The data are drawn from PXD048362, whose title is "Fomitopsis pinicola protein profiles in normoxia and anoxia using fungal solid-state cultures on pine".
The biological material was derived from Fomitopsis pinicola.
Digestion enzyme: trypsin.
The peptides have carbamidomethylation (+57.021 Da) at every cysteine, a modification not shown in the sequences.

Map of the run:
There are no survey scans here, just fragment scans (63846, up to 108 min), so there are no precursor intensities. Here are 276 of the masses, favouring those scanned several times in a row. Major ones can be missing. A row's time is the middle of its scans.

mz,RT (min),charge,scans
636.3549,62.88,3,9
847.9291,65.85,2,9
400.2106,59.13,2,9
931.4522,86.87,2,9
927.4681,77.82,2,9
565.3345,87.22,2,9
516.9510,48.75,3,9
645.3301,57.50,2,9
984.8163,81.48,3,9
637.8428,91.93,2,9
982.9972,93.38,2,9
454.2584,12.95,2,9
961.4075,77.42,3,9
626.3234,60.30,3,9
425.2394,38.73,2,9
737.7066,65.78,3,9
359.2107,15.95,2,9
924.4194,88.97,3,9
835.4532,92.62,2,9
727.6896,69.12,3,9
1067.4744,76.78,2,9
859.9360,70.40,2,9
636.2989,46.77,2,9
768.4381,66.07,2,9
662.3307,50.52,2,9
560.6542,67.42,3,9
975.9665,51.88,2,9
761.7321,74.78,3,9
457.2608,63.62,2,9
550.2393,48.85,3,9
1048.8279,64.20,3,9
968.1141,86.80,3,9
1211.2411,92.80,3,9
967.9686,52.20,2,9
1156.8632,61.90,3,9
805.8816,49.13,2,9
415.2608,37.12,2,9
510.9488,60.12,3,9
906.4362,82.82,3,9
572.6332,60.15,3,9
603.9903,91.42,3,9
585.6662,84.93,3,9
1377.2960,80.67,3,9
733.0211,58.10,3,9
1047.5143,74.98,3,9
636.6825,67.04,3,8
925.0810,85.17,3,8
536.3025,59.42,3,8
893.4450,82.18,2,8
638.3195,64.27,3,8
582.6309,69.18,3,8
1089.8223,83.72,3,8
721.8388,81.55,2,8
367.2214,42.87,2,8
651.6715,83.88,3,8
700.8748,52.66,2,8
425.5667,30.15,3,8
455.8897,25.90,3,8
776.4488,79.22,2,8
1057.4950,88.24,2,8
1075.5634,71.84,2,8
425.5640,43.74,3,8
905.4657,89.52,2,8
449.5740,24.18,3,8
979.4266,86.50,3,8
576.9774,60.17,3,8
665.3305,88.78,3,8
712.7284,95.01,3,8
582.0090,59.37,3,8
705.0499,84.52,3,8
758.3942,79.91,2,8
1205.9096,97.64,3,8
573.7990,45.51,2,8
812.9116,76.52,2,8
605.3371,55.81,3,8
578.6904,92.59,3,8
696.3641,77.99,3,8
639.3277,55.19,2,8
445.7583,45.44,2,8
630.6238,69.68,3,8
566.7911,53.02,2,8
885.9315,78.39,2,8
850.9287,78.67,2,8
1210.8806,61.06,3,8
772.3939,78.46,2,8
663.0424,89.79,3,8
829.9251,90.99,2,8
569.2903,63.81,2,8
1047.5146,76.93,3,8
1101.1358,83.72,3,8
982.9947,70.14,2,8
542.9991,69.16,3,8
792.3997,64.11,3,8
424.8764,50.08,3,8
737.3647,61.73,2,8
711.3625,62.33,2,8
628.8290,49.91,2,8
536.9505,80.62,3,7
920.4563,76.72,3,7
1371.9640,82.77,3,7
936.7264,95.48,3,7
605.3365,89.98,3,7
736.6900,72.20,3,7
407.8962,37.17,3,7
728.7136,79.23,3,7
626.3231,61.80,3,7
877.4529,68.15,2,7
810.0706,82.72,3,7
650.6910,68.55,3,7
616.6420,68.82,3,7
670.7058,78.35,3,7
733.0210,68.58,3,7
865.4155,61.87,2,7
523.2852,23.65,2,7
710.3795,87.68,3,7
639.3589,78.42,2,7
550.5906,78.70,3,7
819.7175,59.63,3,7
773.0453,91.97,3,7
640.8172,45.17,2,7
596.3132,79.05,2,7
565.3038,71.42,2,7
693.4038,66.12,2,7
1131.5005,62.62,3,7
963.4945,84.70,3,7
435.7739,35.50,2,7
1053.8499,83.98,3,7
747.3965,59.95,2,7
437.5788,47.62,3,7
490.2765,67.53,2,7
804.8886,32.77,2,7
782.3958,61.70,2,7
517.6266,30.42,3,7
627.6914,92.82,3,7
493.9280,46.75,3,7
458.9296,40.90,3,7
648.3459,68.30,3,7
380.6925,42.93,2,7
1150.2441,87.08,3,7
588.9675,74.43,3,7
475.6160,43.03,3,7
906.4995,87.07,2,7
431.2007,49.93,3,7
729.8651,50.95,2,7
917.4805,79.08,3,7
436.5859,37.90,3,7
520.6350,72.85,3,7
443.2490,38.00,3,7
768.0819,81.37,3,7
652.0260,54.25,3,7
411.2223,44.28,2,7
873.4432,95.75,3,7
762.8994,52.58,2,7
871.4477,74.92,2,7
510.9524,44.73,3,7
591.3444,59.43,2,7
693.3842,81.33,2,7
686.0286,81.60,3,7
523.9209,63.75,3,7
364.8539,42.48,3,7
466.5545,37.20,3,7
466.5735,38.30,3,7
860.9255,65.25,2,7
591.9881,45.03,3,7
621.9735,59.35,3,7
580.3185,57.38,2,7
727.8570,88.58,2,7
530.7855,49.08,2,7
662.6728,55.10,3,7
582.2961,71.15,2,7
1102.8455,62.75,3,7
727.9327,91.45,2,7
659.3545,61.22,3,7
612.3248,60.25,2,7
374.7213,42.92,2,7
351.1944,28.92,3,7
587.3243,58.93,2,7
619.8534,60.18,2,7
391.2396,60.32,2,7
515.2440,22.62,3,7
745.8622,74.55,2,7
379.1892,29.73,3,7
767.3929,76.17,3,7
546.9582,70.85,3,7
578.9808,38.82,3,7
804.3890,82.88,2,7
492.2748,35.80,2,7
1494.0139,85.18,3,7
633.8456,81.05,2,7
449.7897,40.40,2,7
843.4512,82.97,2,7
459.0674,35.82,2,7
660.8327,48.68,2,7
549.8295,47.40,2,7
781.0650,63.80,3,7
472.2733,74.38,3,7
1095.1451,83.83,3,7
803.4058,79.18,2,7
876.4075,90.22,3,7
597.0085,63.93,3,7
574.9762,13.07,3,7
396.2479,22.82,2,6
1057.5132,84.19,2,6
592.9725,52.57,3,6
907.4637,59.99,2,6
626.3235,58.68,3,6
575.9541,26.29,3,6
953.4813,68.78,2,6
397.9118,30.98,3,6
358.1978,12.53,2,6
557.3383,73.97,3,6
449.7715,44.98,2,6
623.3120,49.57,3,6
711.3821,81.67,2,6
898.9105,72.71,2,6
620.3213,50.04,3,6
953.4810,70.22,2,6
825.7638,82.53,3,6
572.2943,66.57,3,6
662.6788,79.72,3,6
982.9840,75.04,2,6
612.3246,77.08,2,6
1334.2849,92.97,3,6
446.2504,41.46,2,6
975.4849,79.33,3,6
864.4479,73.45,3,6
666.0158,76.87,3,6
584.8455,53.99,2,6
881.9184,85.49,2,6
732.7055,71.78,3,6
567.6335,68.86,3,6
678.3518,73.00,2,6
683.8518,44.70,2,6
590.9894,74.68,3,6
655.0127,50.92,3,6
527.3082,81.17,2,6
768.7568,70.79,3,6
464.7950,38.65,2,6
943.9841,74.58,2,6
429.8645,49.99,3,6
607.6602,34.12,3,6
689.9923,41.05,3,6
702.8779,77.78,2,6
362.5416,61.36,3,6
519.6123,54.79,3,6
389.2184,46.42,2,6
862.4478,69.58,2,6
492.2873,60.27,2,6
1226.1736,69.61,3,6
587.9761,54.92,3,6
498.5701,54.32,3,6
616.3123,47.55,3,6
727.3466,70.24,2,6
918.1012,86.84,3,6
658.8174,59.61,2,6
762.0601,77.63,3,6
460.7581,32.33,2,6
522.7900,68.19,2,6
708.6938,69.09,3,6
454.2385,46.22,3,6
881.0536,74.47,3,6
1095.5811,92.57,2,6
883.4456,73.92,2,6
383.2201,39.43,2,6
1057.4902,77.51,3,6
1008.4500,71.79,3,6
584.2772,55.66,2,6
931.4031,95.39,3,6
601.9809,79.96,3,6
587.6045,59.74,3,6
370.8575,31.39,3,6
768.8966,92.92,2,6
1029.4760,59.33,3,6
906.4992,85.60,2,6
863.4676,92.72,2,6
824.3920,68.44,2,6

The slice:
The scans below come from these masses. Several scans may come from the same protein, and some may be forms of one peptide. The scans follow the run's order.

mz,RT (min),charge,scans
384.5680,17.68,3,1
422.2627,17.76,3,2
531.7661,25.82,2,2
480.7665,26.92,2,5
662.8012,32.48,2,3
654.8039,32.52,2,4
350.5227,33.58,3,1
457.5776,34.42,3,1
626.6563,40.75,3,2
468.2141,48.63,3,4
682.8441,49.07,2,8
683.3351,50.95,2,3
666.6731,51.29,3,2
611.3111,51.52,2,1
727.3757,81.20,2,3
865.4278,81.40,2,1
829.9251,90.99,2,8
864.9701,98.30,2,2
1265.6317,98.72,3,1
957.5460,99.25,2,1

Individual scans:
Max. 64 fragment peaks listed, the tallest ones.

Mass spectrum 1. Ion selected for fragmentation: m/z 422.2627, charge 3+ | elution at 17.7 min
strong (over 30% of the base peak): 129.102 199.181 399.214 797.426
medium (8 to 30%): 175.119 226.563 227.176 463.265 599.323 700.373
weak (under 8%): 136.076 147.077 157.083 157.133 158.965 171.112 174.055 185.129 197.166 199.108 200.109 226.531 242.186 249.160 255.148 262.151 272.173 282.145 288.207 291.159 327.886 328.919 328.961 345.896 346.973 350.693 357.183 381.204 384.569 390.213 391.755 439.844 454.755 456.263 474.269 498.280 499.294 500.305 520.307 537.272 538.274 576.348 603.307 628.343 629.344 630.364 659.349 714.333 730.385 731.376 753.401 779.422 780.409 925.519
Hits:
  IIIKPTTVHSR 99%
Annotation:
y1	175.12
y2	262.15
y3	399.21
y3^2	200.11
y4	498.28
y5	599.32
y6	700.37
y6^2	350.69
y7	797.43
y8	925.52
y8^2	463.27
y10^2	576.35
y10^3	384.57
b2	227.18
y3-H2O	381.20
y5-H2O^2	291.16
y7-H2O	779.42
y7-NH3	780.41
y7-H2O^2	390.21
y8-NH3^2	454.76
a2	199.18
int(PT-CO)	171.11
int(PT)	199.11
int(IK)	242.19

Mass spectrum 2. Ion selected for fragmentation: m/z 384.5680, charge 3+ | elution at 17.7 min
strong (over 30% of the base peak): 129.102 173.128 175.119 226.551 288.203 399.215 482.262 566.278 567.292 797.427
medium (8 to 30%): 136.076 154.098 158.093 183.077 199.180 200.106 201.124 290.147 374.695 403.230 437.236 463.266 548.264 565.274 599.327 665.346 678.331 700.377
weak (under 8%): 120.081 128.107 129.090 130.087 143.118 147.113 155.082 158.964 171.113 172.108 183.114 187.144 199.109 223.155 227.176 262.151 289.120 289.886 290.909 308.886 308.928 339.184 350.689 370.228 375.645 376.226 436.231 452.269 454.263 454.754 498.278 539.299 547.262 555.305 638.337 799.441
Relative to scan 1, this peptide measures about 113.08 Da lighter. Recurring here: scan 1's y3, y3^2, y4, y5, y6, y6^2, y7 and y8^2.
Hits:
  IIKPTTVHSR 99%
Annotation:
y1	175.12
y2	262.15
y3	399.22
y3^2	200.11
y4	498.28
y5	599.33
y6	700.38
y6^2	350.69
y7	797.43
y8^2	463.27
b2	227.18
y1-NH3	158.09
y8-H2O^2	454.26
y8-NH3^2	454.75
a2	199.18

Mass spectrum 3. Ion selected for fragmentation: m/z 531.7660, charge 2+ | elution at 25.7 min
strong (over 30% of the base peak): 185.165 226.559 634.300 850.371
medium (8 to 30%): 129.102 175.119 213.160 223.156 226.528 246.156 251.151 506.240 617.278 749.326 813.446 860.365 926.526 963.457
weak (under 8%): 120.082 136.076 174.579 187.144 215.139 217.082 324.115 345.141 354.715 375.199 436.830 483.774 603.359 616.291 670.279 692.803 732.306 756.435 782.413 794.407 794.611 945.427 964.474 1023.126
Hits:
  VLTDQMEAR 99%
Annotation:
y1	175.12
y2	246.16
y3	375.20
y4	506.24
y5	634.30
y6	749.33
y7	850.37
y8	963.46
b2	213.16
y5-H2O	616.29
y5-NH3	617.28
y6-NH3	732.31
a2	185.17
int(LT-CO)	187.14
int(LT)	215.14
int(TD)	217.08
int(TDQ)	345.14

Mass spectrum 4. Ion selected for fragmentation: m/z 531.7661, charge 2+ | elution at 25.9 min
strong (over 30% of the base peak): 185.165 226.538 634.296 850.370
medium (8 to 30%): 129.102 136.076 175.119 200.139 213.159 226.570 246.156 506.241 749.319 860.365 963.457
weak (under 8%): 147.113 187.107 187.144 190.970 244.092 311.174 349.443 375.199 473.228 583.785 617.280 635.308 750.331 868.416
The same precursor as scan 3 and at about the same time. Shared peaks include that scan's y1, y2, y3, y4, y5, y6, y7 and y8.
Hits:
  VLTDQMEAR 99%
Annotation:
y1	175.12
y2	246.16
y3	375.20
y4	506.24
y5	634.30
y6	749.32
y7	850.37
y8	963.46
b2	213.16
y5-NH3	617.28
y8-H2O^2	473.23
a2	185.17
int(DQ)	244.09

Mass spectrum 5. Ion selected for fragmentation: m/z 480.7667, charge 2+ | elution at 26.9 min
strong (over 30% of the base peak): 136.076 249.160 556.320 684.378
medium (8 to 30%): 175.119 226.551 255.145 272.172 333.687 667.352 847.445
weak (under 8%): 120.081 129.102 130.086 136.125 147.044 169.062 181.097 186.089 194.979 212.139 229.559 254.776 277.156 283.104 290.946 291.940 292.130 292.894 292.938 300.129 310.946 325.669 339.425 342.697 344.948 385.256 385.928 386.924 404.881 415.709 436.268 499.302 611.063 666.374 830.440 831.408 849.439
Hits:
  LYQGNLPR 99%
Annotation:
y1	175.12
y2	272.17
y3	385.26
y4	499.30
y5	556.32
y6	684.38
y6^2	342.70
y7	847.45
b2	277.16
y2-NH3	255.15
y6-NH3	667.35
y7-NH3^2	415.71
a2	249.16
int(QG)	186.09
int(YQ)	292.13
int(QGN)	300.13
immonium Y	136.08

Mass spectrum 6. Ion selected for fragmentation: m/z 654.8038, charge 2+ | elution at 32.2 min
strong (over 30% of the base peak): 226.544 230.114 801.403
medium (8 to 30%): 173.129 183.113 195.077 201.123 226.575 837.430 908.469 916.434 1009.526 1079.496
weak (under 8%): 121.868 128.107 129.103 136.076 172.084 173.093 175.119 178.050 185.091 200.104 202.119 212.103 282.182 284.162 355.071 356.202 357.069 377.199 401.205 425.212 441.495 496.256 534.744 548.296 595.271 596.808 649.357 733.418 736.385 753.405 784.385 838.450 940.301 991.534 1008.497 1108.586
Hits:
  TQYDPNNVMAR 99%
Annotation:
y1	175.12
y3	377.20
y7	801.40
y7^2	401.21
y8	916.43
y9	1079.50
b2	230.11
y7-NH3	784.39
y10-H2O^2	595.27
b2-H2O	212.10
a2	202.12
int(PNNV)	425.21
immonium Y	136.08

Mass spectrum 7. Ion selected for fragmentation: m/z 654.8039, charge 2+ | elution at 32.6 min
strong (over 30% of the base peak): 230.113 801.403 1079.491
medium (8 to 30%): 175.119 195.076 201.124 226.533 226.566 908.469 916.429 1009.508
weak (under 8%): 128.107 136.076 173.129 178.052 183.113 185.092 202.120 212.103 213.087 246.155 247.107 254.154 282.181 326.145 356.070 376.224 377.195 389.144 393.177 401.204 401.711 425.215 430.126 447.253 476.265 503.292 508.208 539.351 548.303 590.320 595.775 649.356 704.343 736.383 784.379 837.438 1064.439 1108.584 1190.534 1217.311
The same precursor as scan 6 and at about the same time. Recurring here: scan 6's b2, y1, y3, y7, y7^2, y8 and y9.
Hits:
  TQYDPNNVMAR 99%
Annotation:
y1	175.12
y2	246.16
y3	377.20
y4	476.27
y6	704.34
y7	801.40
y7^2	401.20
y8	916.43
y9	1079.49
b2	230.11
b3	393.18
b4	508.21
y7-NH3	784.38
y10-NH3	1190.53
b2-H2O	212.10
b2-NH3	213.09
a2	202.12
int(PNN)	326.15
int(PNNV)	425.22
immonium Y	136.08

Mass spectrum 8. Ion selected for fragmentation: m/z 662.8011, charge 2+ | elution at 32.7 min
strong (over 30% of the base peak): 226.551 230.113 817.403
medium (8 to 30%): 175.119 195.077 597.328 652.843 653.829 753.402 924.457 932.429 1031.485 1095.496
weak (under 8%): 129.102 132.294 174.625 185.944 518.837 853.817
Relative to scan 7, this peptide measures about 15.99 Da heavier. Recurring here: scan 7's b2 and y1. Moved by the same mass: scan 7's y7 to 817.40, y9 to 1095.50.
Hits:
  TQYDPNNVM(ox)AR 90%
Annotation:
y1	175.12
y7	817.40
y9	1095.50
b2	230.11
b8	932.43
y7-CH4SO	753.40

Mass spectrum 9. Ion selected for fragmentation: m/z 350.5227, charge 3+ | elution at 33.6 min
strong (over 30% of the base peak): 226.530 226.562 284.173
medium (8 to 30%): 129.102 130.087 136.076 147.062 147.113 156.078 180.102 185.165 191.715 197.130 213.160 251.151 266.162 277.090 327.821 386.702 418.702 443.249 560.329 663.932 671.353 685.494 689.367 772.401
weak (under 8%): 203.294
Hits:
  VLM(ox)EYIHK via the M+1 peak 99%
Annotation:
y1	147.11
y2	284.17
y4	560.33
y5	689.37
y6^2	418.70
b2	213.16
y1-H2O	129.10
y1-NH3	130.09
y2-H2O	266.16
y5-H2O	671.35
y6-CH4SO	772.40
y6-CH4SO^2	386.70
a2	185.17
immonium Y	136.08

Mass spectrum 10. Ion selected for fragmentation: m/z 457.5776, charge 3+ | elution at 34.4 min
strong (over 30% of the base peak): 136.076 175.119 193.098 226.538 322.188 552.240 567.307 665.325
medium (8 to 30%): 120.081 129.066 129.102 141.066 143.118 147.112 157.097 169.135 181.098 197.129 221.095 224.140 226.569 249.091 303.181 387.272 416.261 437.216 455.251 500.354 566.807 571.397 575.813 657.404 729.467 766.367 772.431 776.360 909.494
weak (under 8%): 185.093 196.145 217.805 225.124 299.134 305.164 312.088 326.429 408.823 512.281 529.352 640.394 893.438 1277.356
Hits:
  GYQLHDQILQR 99%
Annotation:
y1	175.12
y2	303.18
y3	416.26
y4	529.35
y5	657.40
y6	772.43
y7	909.49
y7^2	455.25
y9^2	575.81
b2	221.10
y9-H2O^2	566.81
y9-NH3^2	567.31
a2	193.10
immonium Y	136.08
Probable co-eluting peptide: ADGTALVIR (2+, m/z 458.27): y3 387.27, y4 500.35, y5 571.40, y7 729.47

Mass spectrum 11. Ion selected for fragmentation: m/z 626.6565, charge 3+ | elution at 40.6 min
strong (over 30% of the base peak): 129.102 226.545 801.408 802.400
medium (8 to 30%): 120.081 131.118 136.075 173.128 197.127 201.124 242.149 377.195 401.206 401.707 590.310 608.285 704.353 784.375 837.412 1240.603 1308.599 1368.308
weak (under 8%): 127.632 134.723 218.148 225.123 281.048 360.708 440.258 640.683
Compared with scan 7, the neutral mass is about 569.35 Da heavier. Recurring here: that scan's y3, y6, y7 and y7^2.
Hits:
  LQSIKTQYDPNNVMAR 90%
Annotation:
y3	377.20
y5	590.31
y6	704.35
y7	801.41
y7^2	401.21
y11	1308.60
b2	242.15
y7-NH3	784.38
b2-NH3	225.12
immonium Y	136.08
y7^2 iso1	401.71

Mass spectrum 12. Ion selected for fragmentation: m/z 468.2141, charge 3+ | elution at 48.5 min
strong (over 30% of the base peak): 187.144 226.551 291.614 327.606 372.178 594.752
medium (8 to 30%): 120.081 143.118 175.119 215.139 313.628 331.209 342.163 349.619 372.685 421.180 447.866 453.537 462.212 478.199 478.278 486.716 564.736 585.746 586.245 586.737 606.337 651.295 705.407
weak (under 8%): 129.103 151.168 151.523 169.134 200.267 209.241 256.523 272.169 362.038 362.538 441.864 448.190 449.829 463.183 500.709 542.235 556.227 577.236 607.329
Hits:
  TLSENDVQFGVR plus a calcium ion in place of two protons (+37.947 Da), site not determined 90%
Annotation:
y1	175.12
y3	331.21
y4	478.28
y5	606.34
y6	705.41
y8^2	486.72
y10^2	594.75
y11^2	651.30
b2	215.14
y7-NH3^2	421.18
y8-NH3^2	478.20
y9-H2O^2	542.24
y10-H2O^2	585.75
y10-NH3^2	586.25
a2	187.14
precursor-H2O^3	462.21
immonium F	120.08

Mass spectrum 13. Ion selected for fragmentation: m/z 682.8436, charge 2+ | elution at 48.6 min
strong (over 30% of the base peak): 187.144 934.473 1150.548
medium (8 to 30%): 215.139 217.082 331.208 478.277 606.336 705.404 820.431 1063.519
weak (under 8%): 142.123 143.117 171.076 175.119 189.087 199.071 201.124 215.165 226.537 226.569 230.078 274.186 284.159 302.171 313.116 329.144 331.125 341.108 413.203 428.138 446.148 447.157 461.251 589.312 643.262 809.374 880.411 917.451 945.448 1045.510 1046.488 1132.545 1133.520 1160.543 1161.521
Compared with scan 12, the neutral mass is about 37.95 Da lighter. Shared peaks include scan 12's b2, y1, y3, y4, y5 and y6.
Hits:
  TLSENDVQFGVR 99%
Annotation:
y1	175.12
y2	274.19
y3	331.21
y4	478.28
y5	606.34
y6	705.40
y7	820.43
y8	934.47
y9	1063.52
y10	1150.55
b2	215.14
b3	302.17
y4-NH3	461.25
y5-NH3	589.31
y8-NH3	917.45
y9-H2O	1045.51
y9-NH3	1046.49
y10-H2O	1132.55
y10-NH3	1133.52
b3-H2O	284.16
b4-H2O	413.20
b6-NH3	643.26
a2	187.14
int(SE-CO)	189.09
int(SE-H2O)	199.07
int(LS)	201.12
int(SE)	217.08
int(ND)	230.08
int(SEN-H2O)	313.12
int(NDV)	329.14
int(SEN)	331.13
int(SEND)	446.15

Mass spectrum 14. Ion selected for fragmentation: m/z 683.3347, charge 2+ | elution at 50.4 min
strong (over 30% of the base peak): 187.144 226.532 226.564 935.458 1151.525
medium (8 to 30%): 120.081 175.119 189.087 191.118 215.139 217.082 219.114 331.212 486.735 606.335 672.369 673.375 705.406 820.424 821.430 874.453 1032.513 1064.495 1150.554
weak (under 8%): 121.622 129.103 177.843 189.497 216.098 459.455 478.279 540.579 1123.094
Against scan 13, the neutral mass is about 0.98 Da heavier. The peaks in common include scan 13's b2, y1, y3, y4, y5, y6 and y7. Moved by the same mass: that scan's y8 to 935.46, y9 to 1064.50, y10 to 1151.53.
Hits:
  TLSEN(deam)DVQFGVR 98%
Annotation:
y1	175.12
y3	331.21
y4	478.28
y5	606.34
y6	705.41
y7	820.42
y8	935.46
y9	1064.50
y10	1151.53
b2	215.14
a2	187.14
int(SE-CO)	189.09
int(SE)	217.08
immonium F	120.08

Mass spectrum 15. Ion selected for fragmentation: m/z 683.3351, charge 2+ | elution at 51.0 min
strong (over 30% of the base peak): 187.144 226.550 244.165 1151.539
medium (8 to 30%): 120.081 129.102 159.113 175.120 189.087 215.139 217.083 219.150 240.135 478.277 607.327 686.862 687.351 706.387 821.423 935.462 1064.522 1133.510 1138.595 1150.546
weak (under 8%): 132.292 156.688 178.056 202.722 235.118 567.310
Same precursor as scan 14. A modification may sit on another residue here, which would move the fragments between the two sites. The peaks in common include that scan's b2, y1, y4, y8 and y10.
Hits:
  TLSENDVQ(deam)FGVR 99%
Annotation:
y1	175.12
y4	478.28
y5	607.33
y6	706.39
y7	821.42
y8	935.46
y9	1064.52
y10	1151.54
b2	215.14
y10-H2O	1133.51
a2	187.14
int(SE-CO)	189.09
int(SE)	217.08
immonium F	120.08

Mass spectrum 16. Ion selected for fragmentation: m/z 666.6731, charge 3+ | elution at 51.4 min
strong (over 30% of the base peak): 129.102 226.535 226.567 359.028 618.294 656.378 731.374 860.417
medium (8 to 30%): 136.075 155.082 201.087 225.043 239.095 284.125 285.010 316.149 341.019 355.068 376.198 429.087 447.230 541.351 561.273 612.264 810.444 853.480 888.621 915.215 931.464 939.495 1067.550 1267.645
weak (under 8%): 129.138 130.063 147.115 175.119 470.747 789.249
Hits:
  KIWLDPGEQAEIGNANSR 99%
Annotation:
y1	175.12
y3	376.20
y4	447.23
y5	561.27
y6	618.29
y7	731.37
y8	860.42
y9	931.46
b4	541.35
b5	656.38
b7	810.44
b8	939.50
b9	1067.55
b11	1267.65
int(PG)	155.08
int(AE)	201.09
int(PGE)	284.13
int(PGEQAE)	612.26

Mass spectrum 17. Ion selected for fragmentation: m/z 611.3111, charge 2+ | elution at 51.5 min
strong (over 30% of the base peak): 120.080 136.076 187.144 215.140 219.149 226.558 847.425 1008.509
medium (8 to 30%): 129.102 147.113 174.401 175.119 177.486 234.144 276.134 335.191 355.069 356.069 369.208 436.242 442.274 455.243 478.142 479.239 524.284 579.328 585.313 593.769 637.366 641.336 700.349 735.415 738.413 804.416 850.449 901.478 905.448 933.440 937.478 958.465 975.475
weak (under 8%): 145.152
Hits:
  VFQFYTTTSK 99%
Annotation:
y1	147.11
y2	234.14
y3	335.19
y4	436.24
y6	700.35
y7	847.43
y8	975.48
y1-H2O	129.10
y8-H2O^2	479.24
a2	219.15
immonium F	120.08
immonium Y	136.08
Probable co-eluting peptide: TLASDGVAGLYR (2+, m/z 611.82): y1 175.12, b2 215.14, y5 579.33, y7 735.42, y9 937.48, y10 1008.51

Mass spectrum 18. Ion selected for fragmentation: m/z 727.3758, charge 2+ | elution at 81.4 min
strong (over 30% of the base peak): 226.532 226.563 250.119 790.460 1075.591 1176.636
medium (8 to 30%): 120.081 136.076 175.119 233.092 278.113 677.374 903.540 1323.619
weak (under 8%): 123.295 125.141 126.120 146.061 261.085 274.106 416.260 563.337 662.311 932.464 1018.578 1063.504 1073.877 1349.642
Hits:
  NYTGDILNFGLAR 99%
Annotation:
y1	175.12
y4	416.26
y5	563.34
y6	677.37
y7	790.46
y8	903.54
y9	1018.58
y10	1075.59
y11	1176.64
b2	278.11
b2-NH3	261.09
a2	250.12
int(TGD)	274.11
immonium F	120.08
immonium Y	136.08

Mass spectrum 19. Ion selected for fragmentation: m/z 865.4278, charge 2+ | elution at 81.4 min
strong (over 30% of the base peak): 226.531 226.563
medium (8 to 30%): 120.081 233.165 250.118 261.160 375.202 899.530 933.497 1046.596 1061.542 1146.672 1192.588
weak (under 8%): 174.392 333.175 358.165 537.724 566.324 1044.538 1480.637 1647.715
Hits:
  FLNYMQGLDTTLGEK 90%
Annotation:
y3	333.18
y9	933.50
y10	1061.54
y11	1192.59
b2	261.16
b3	375.20
a2	233.17
immonium F	120.08

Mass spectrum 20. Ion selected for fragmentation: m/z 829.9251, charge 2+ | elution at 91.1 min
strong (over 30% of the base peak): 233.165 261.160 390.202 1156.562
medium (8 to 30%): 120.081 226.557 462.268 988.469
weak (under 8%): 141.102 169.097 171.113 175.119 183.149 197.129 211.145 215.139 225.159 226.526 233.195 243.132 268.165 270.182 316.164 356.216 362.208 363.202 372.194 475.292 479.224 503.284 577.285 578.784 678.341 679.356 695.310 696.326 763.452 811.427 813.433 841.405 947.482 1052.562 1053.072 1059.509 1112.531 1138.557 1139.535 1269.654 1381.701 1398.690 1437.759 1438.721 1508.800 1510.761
Hits:
  FLEIPAFYTDVSTR 99%
Annotation:
y1	175.12
y3	363.20
y4	462.27
y6	678.34
y7	841.41
y8	988.47
y9	1059.51
y10	1156.56
y10^2	578.78
y11	1269.65
y12	1398.69
b2	261.16
b3	390.20
b4	503.28
y10-H2O	1138.56
y10-NH3	1139.54
b3-H2O	372.19
a2	233.17
a3	362.21
a4	475.29
int(PA-CO)	141.10
int(PA)	169.10
int(IP-CO)	183.15
int(IP)	211.15
int(LE-CO)	215.14
int(LE)	243.13
int(PAF)	316.16
int(LEI)	356.22
immonium F	120.08

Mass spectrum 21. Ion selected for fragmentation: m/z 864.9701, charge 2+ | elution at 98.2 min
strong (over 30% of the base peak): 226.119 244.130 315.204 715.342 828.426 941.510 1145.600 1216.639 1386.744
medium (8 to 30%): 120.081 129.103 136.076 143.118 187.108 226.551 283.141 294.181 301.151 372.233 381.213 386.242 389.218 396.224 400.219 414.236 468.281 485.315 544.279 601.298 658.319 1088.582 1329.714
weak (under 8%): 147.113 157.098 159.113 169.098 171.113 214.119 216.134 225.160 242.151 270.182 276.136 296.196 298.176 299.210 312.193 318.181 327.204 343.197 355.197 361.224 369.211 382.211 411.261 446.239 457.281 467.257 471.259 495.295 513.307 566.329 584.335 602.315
Hits:
  VSGVGIAGFILGGGYSFK 99%
Annotation:
y1	147.11
y2	294.18
y3	381.21
y4	544.28
y5	601.30
y6	658.32
y7	715.34
y8	828.43
y9	941.51
y9^2	471.26
y10	1088.58
y11	1145.60
y12	1216.64
y13	1329.71
y14	1386.74
b2	187.11
b3	244.13
b4	343.20
b5	400.22
b6	513.31
b7	584.34
y1-H2O	129.10
b2-H2O	169.10
b3-H2O	226.12
b5-H2O	382.21
b6-H2O	495.30
b7-H2O	566.33
a2	159.11
a3	216.13
a4	315.20
int(GI-CO)	143.12
int(GV)	157.10
int(GI)	171.11
int(GVG)	214.12
int(GIA)	242.15
int(VGI)	270.18
int(AGF)	276.14
int(SGVG)	301.15
int(GFI)	318.18
int(GVGI)	327.20
int(IAGF)	389.22
immonium F	120.08
immonium Y	136.08

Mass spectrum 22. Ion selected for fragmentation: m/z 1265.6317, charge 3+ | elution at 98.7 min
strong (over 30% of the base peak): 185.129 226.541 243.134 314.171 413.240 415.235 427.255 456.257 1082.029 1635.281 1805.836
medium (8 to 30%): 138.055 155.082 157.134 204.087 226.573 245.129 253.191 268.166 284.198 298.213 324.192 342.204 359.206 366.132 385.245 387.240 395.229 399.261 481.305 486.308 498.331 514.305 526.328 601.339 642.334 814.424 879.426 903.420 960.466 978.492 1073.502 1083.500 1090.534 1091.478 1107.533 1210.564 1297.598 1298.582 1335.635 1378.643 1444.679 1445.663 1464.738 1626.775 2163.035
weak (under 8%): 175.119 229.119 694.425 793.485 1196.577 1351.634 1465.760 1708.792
Hits:
  LALEVPGLFVSYDVEPFLPTYFSHGSDTAWPPSR 99%
Annotation:
y1	175.12
y3	359.21
y4	456.26
y5	642.33
y7	814.42
y10	1073.50
y11	1210.56
y12	1297.60
y13	1444.68
y15	1708.79
y16	1805.84
y16^2	903.42
y19	2163.04
y19^2	1082.03
y24^2	1378.64
y29^2	1635.28
b2	185.13
b3	298.21
b4	427.26
b5	526.33
b8	793.49
y2-NH3	245.13
y29-NH3^2	1626.78
a2	157.13
a4	399.26
a5	498.33
int(PG)	155.08
int(EV)	229.12
int(LE)	243.13
int(PGL)	268.17
int(ALE)	314.17
int(LEV-H2O)	324.19
int(LEV)	342.20
int(SYD)	366.13
int(ALEV)	413.24
int(PGLF)	415.24
int(PGLFV)	514.31
int(PGLFVS)	601.34

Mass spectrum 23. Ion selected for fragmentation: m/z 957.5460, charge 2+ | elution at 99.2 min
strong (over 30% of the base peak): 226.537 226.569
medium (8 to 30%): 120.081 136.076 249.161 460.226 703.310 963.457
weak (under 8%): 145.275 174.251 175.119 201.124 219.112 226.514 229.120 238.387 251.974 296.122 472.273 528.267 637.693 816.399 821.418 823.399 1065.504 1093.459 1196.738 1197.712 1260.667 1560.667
Hits: no peptide assigned

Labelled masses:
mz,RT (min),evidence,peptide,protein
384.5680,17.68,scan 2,IIKPTTVHSR,Ribosomal protein L19 (S8F8X1)
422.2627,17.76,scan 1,IIIKPTTVHSR,Ribosomal protein L19 (S8F8X1)
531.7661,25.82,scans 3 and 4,VLTDQMEAR,Ribosomal protein L19 (S8F8X1)
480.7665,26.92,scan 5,LYQGNLPR,FAD-binding PCMH-type domain-containing protein (S8E0Q3)
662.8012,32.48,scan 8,TQYDPNNVM(ox)AR,FAD-binding PCMH-type domain-containing protein (S8E0Q3)
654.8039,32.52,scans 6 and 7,TQYDPNNVMAR,FAD-binding PCMH-type domain-containing protein (S8E0Q3)
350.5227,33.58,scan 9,VLM(ox)EYIHK via the M+1 peak,Ribosomal protein L19 (S8F8X1)
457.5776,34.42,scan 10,GYQLHDQILQR,RRM domain-containing protein (S8E0B1)
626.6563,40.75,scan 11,LQSIKTQYDPNNVMAR,FAD-binding PCMH-type domain-containing protein (S8E0Q3)
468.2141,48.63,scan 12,"TLSENDVQFGVR, carrying a calcium ion in place of two protons (+37.947 Da) at an undetermined site",FAD-binding PCMH-type domain-containing protein (S8E0Q3)
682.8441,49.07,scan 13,TLSENDVQFGVR,FAD-binding PCMH-type domain-containing protein (S8E0Q3)
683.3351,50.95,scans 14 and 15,TLSENDVQ(deam)FGVR,FAD-binding PCMH-type domain-containing protein (S8E0Q3)
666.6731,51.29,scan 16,KIWLDPGEQAEIGNANSR,Ribosomal protein L19 (S8F8X1)
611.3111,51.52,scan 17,VFQFYTTTSK,RRM domain-containing protein (S8E0B1)
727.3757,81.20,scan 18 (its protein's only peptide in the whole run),NYTGDILNFGLAR,Dihydroxyacetone kinase 1 (A0A165KRV9) (rests on one peptide)
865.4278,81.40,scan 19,FLNYMQGLDTTLGEK,RRM domain-containing protein (S8E0B1)
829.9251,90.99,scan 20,FLEIPAFYTDVSTR,FAD-binding PCMH-type domain-containing protein (S8E0Q3)
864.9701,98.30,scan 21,VSGVGIAGFILGGGYSFK,FAD-binding PCMH-type domain-containing protein (S8E0Q3)
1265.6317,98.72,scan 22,LALEVPGLFVSYDVEPFLPTYFSHGSDTAWPPSR,FAD-binding PCMH-type domain-containing protein (S8E0Q3)
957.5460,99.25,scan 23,not assigned,-

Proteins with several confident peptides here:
- Scans 1, 2, 3, 4, 9 and 16: 5 peptides of Ribosomal protein L19 (FOMPIDRAFT_1024798, S8F8X1, Fomitopsis schrenkii). These scans cover residues 21-38, 50-60, 137-144 and 154-162 of its 195 residues.
- Scans 5, 6, 7, 8, 11, 12, 13, 14, 15, 20, 21 and 22: 7 peptides of FAD-binding PCMH-type domain-containing protein (FOMPIDRAFT_83615, S8E0Q3, Fomitopsis schrenkii). These scans cover residues 83-94, 156-173, 298-311, 359-392 and 455-478 of its 484 residues.
- Scans 10, 17 and 19: 3 peptides of RRM domain-containing protein (FOMPIDRAFT_1024540, S8E0B1, Fomitopsis schrenkii). These scans cover residues 108-118, 132-146 and 198-207 of its 257 residues.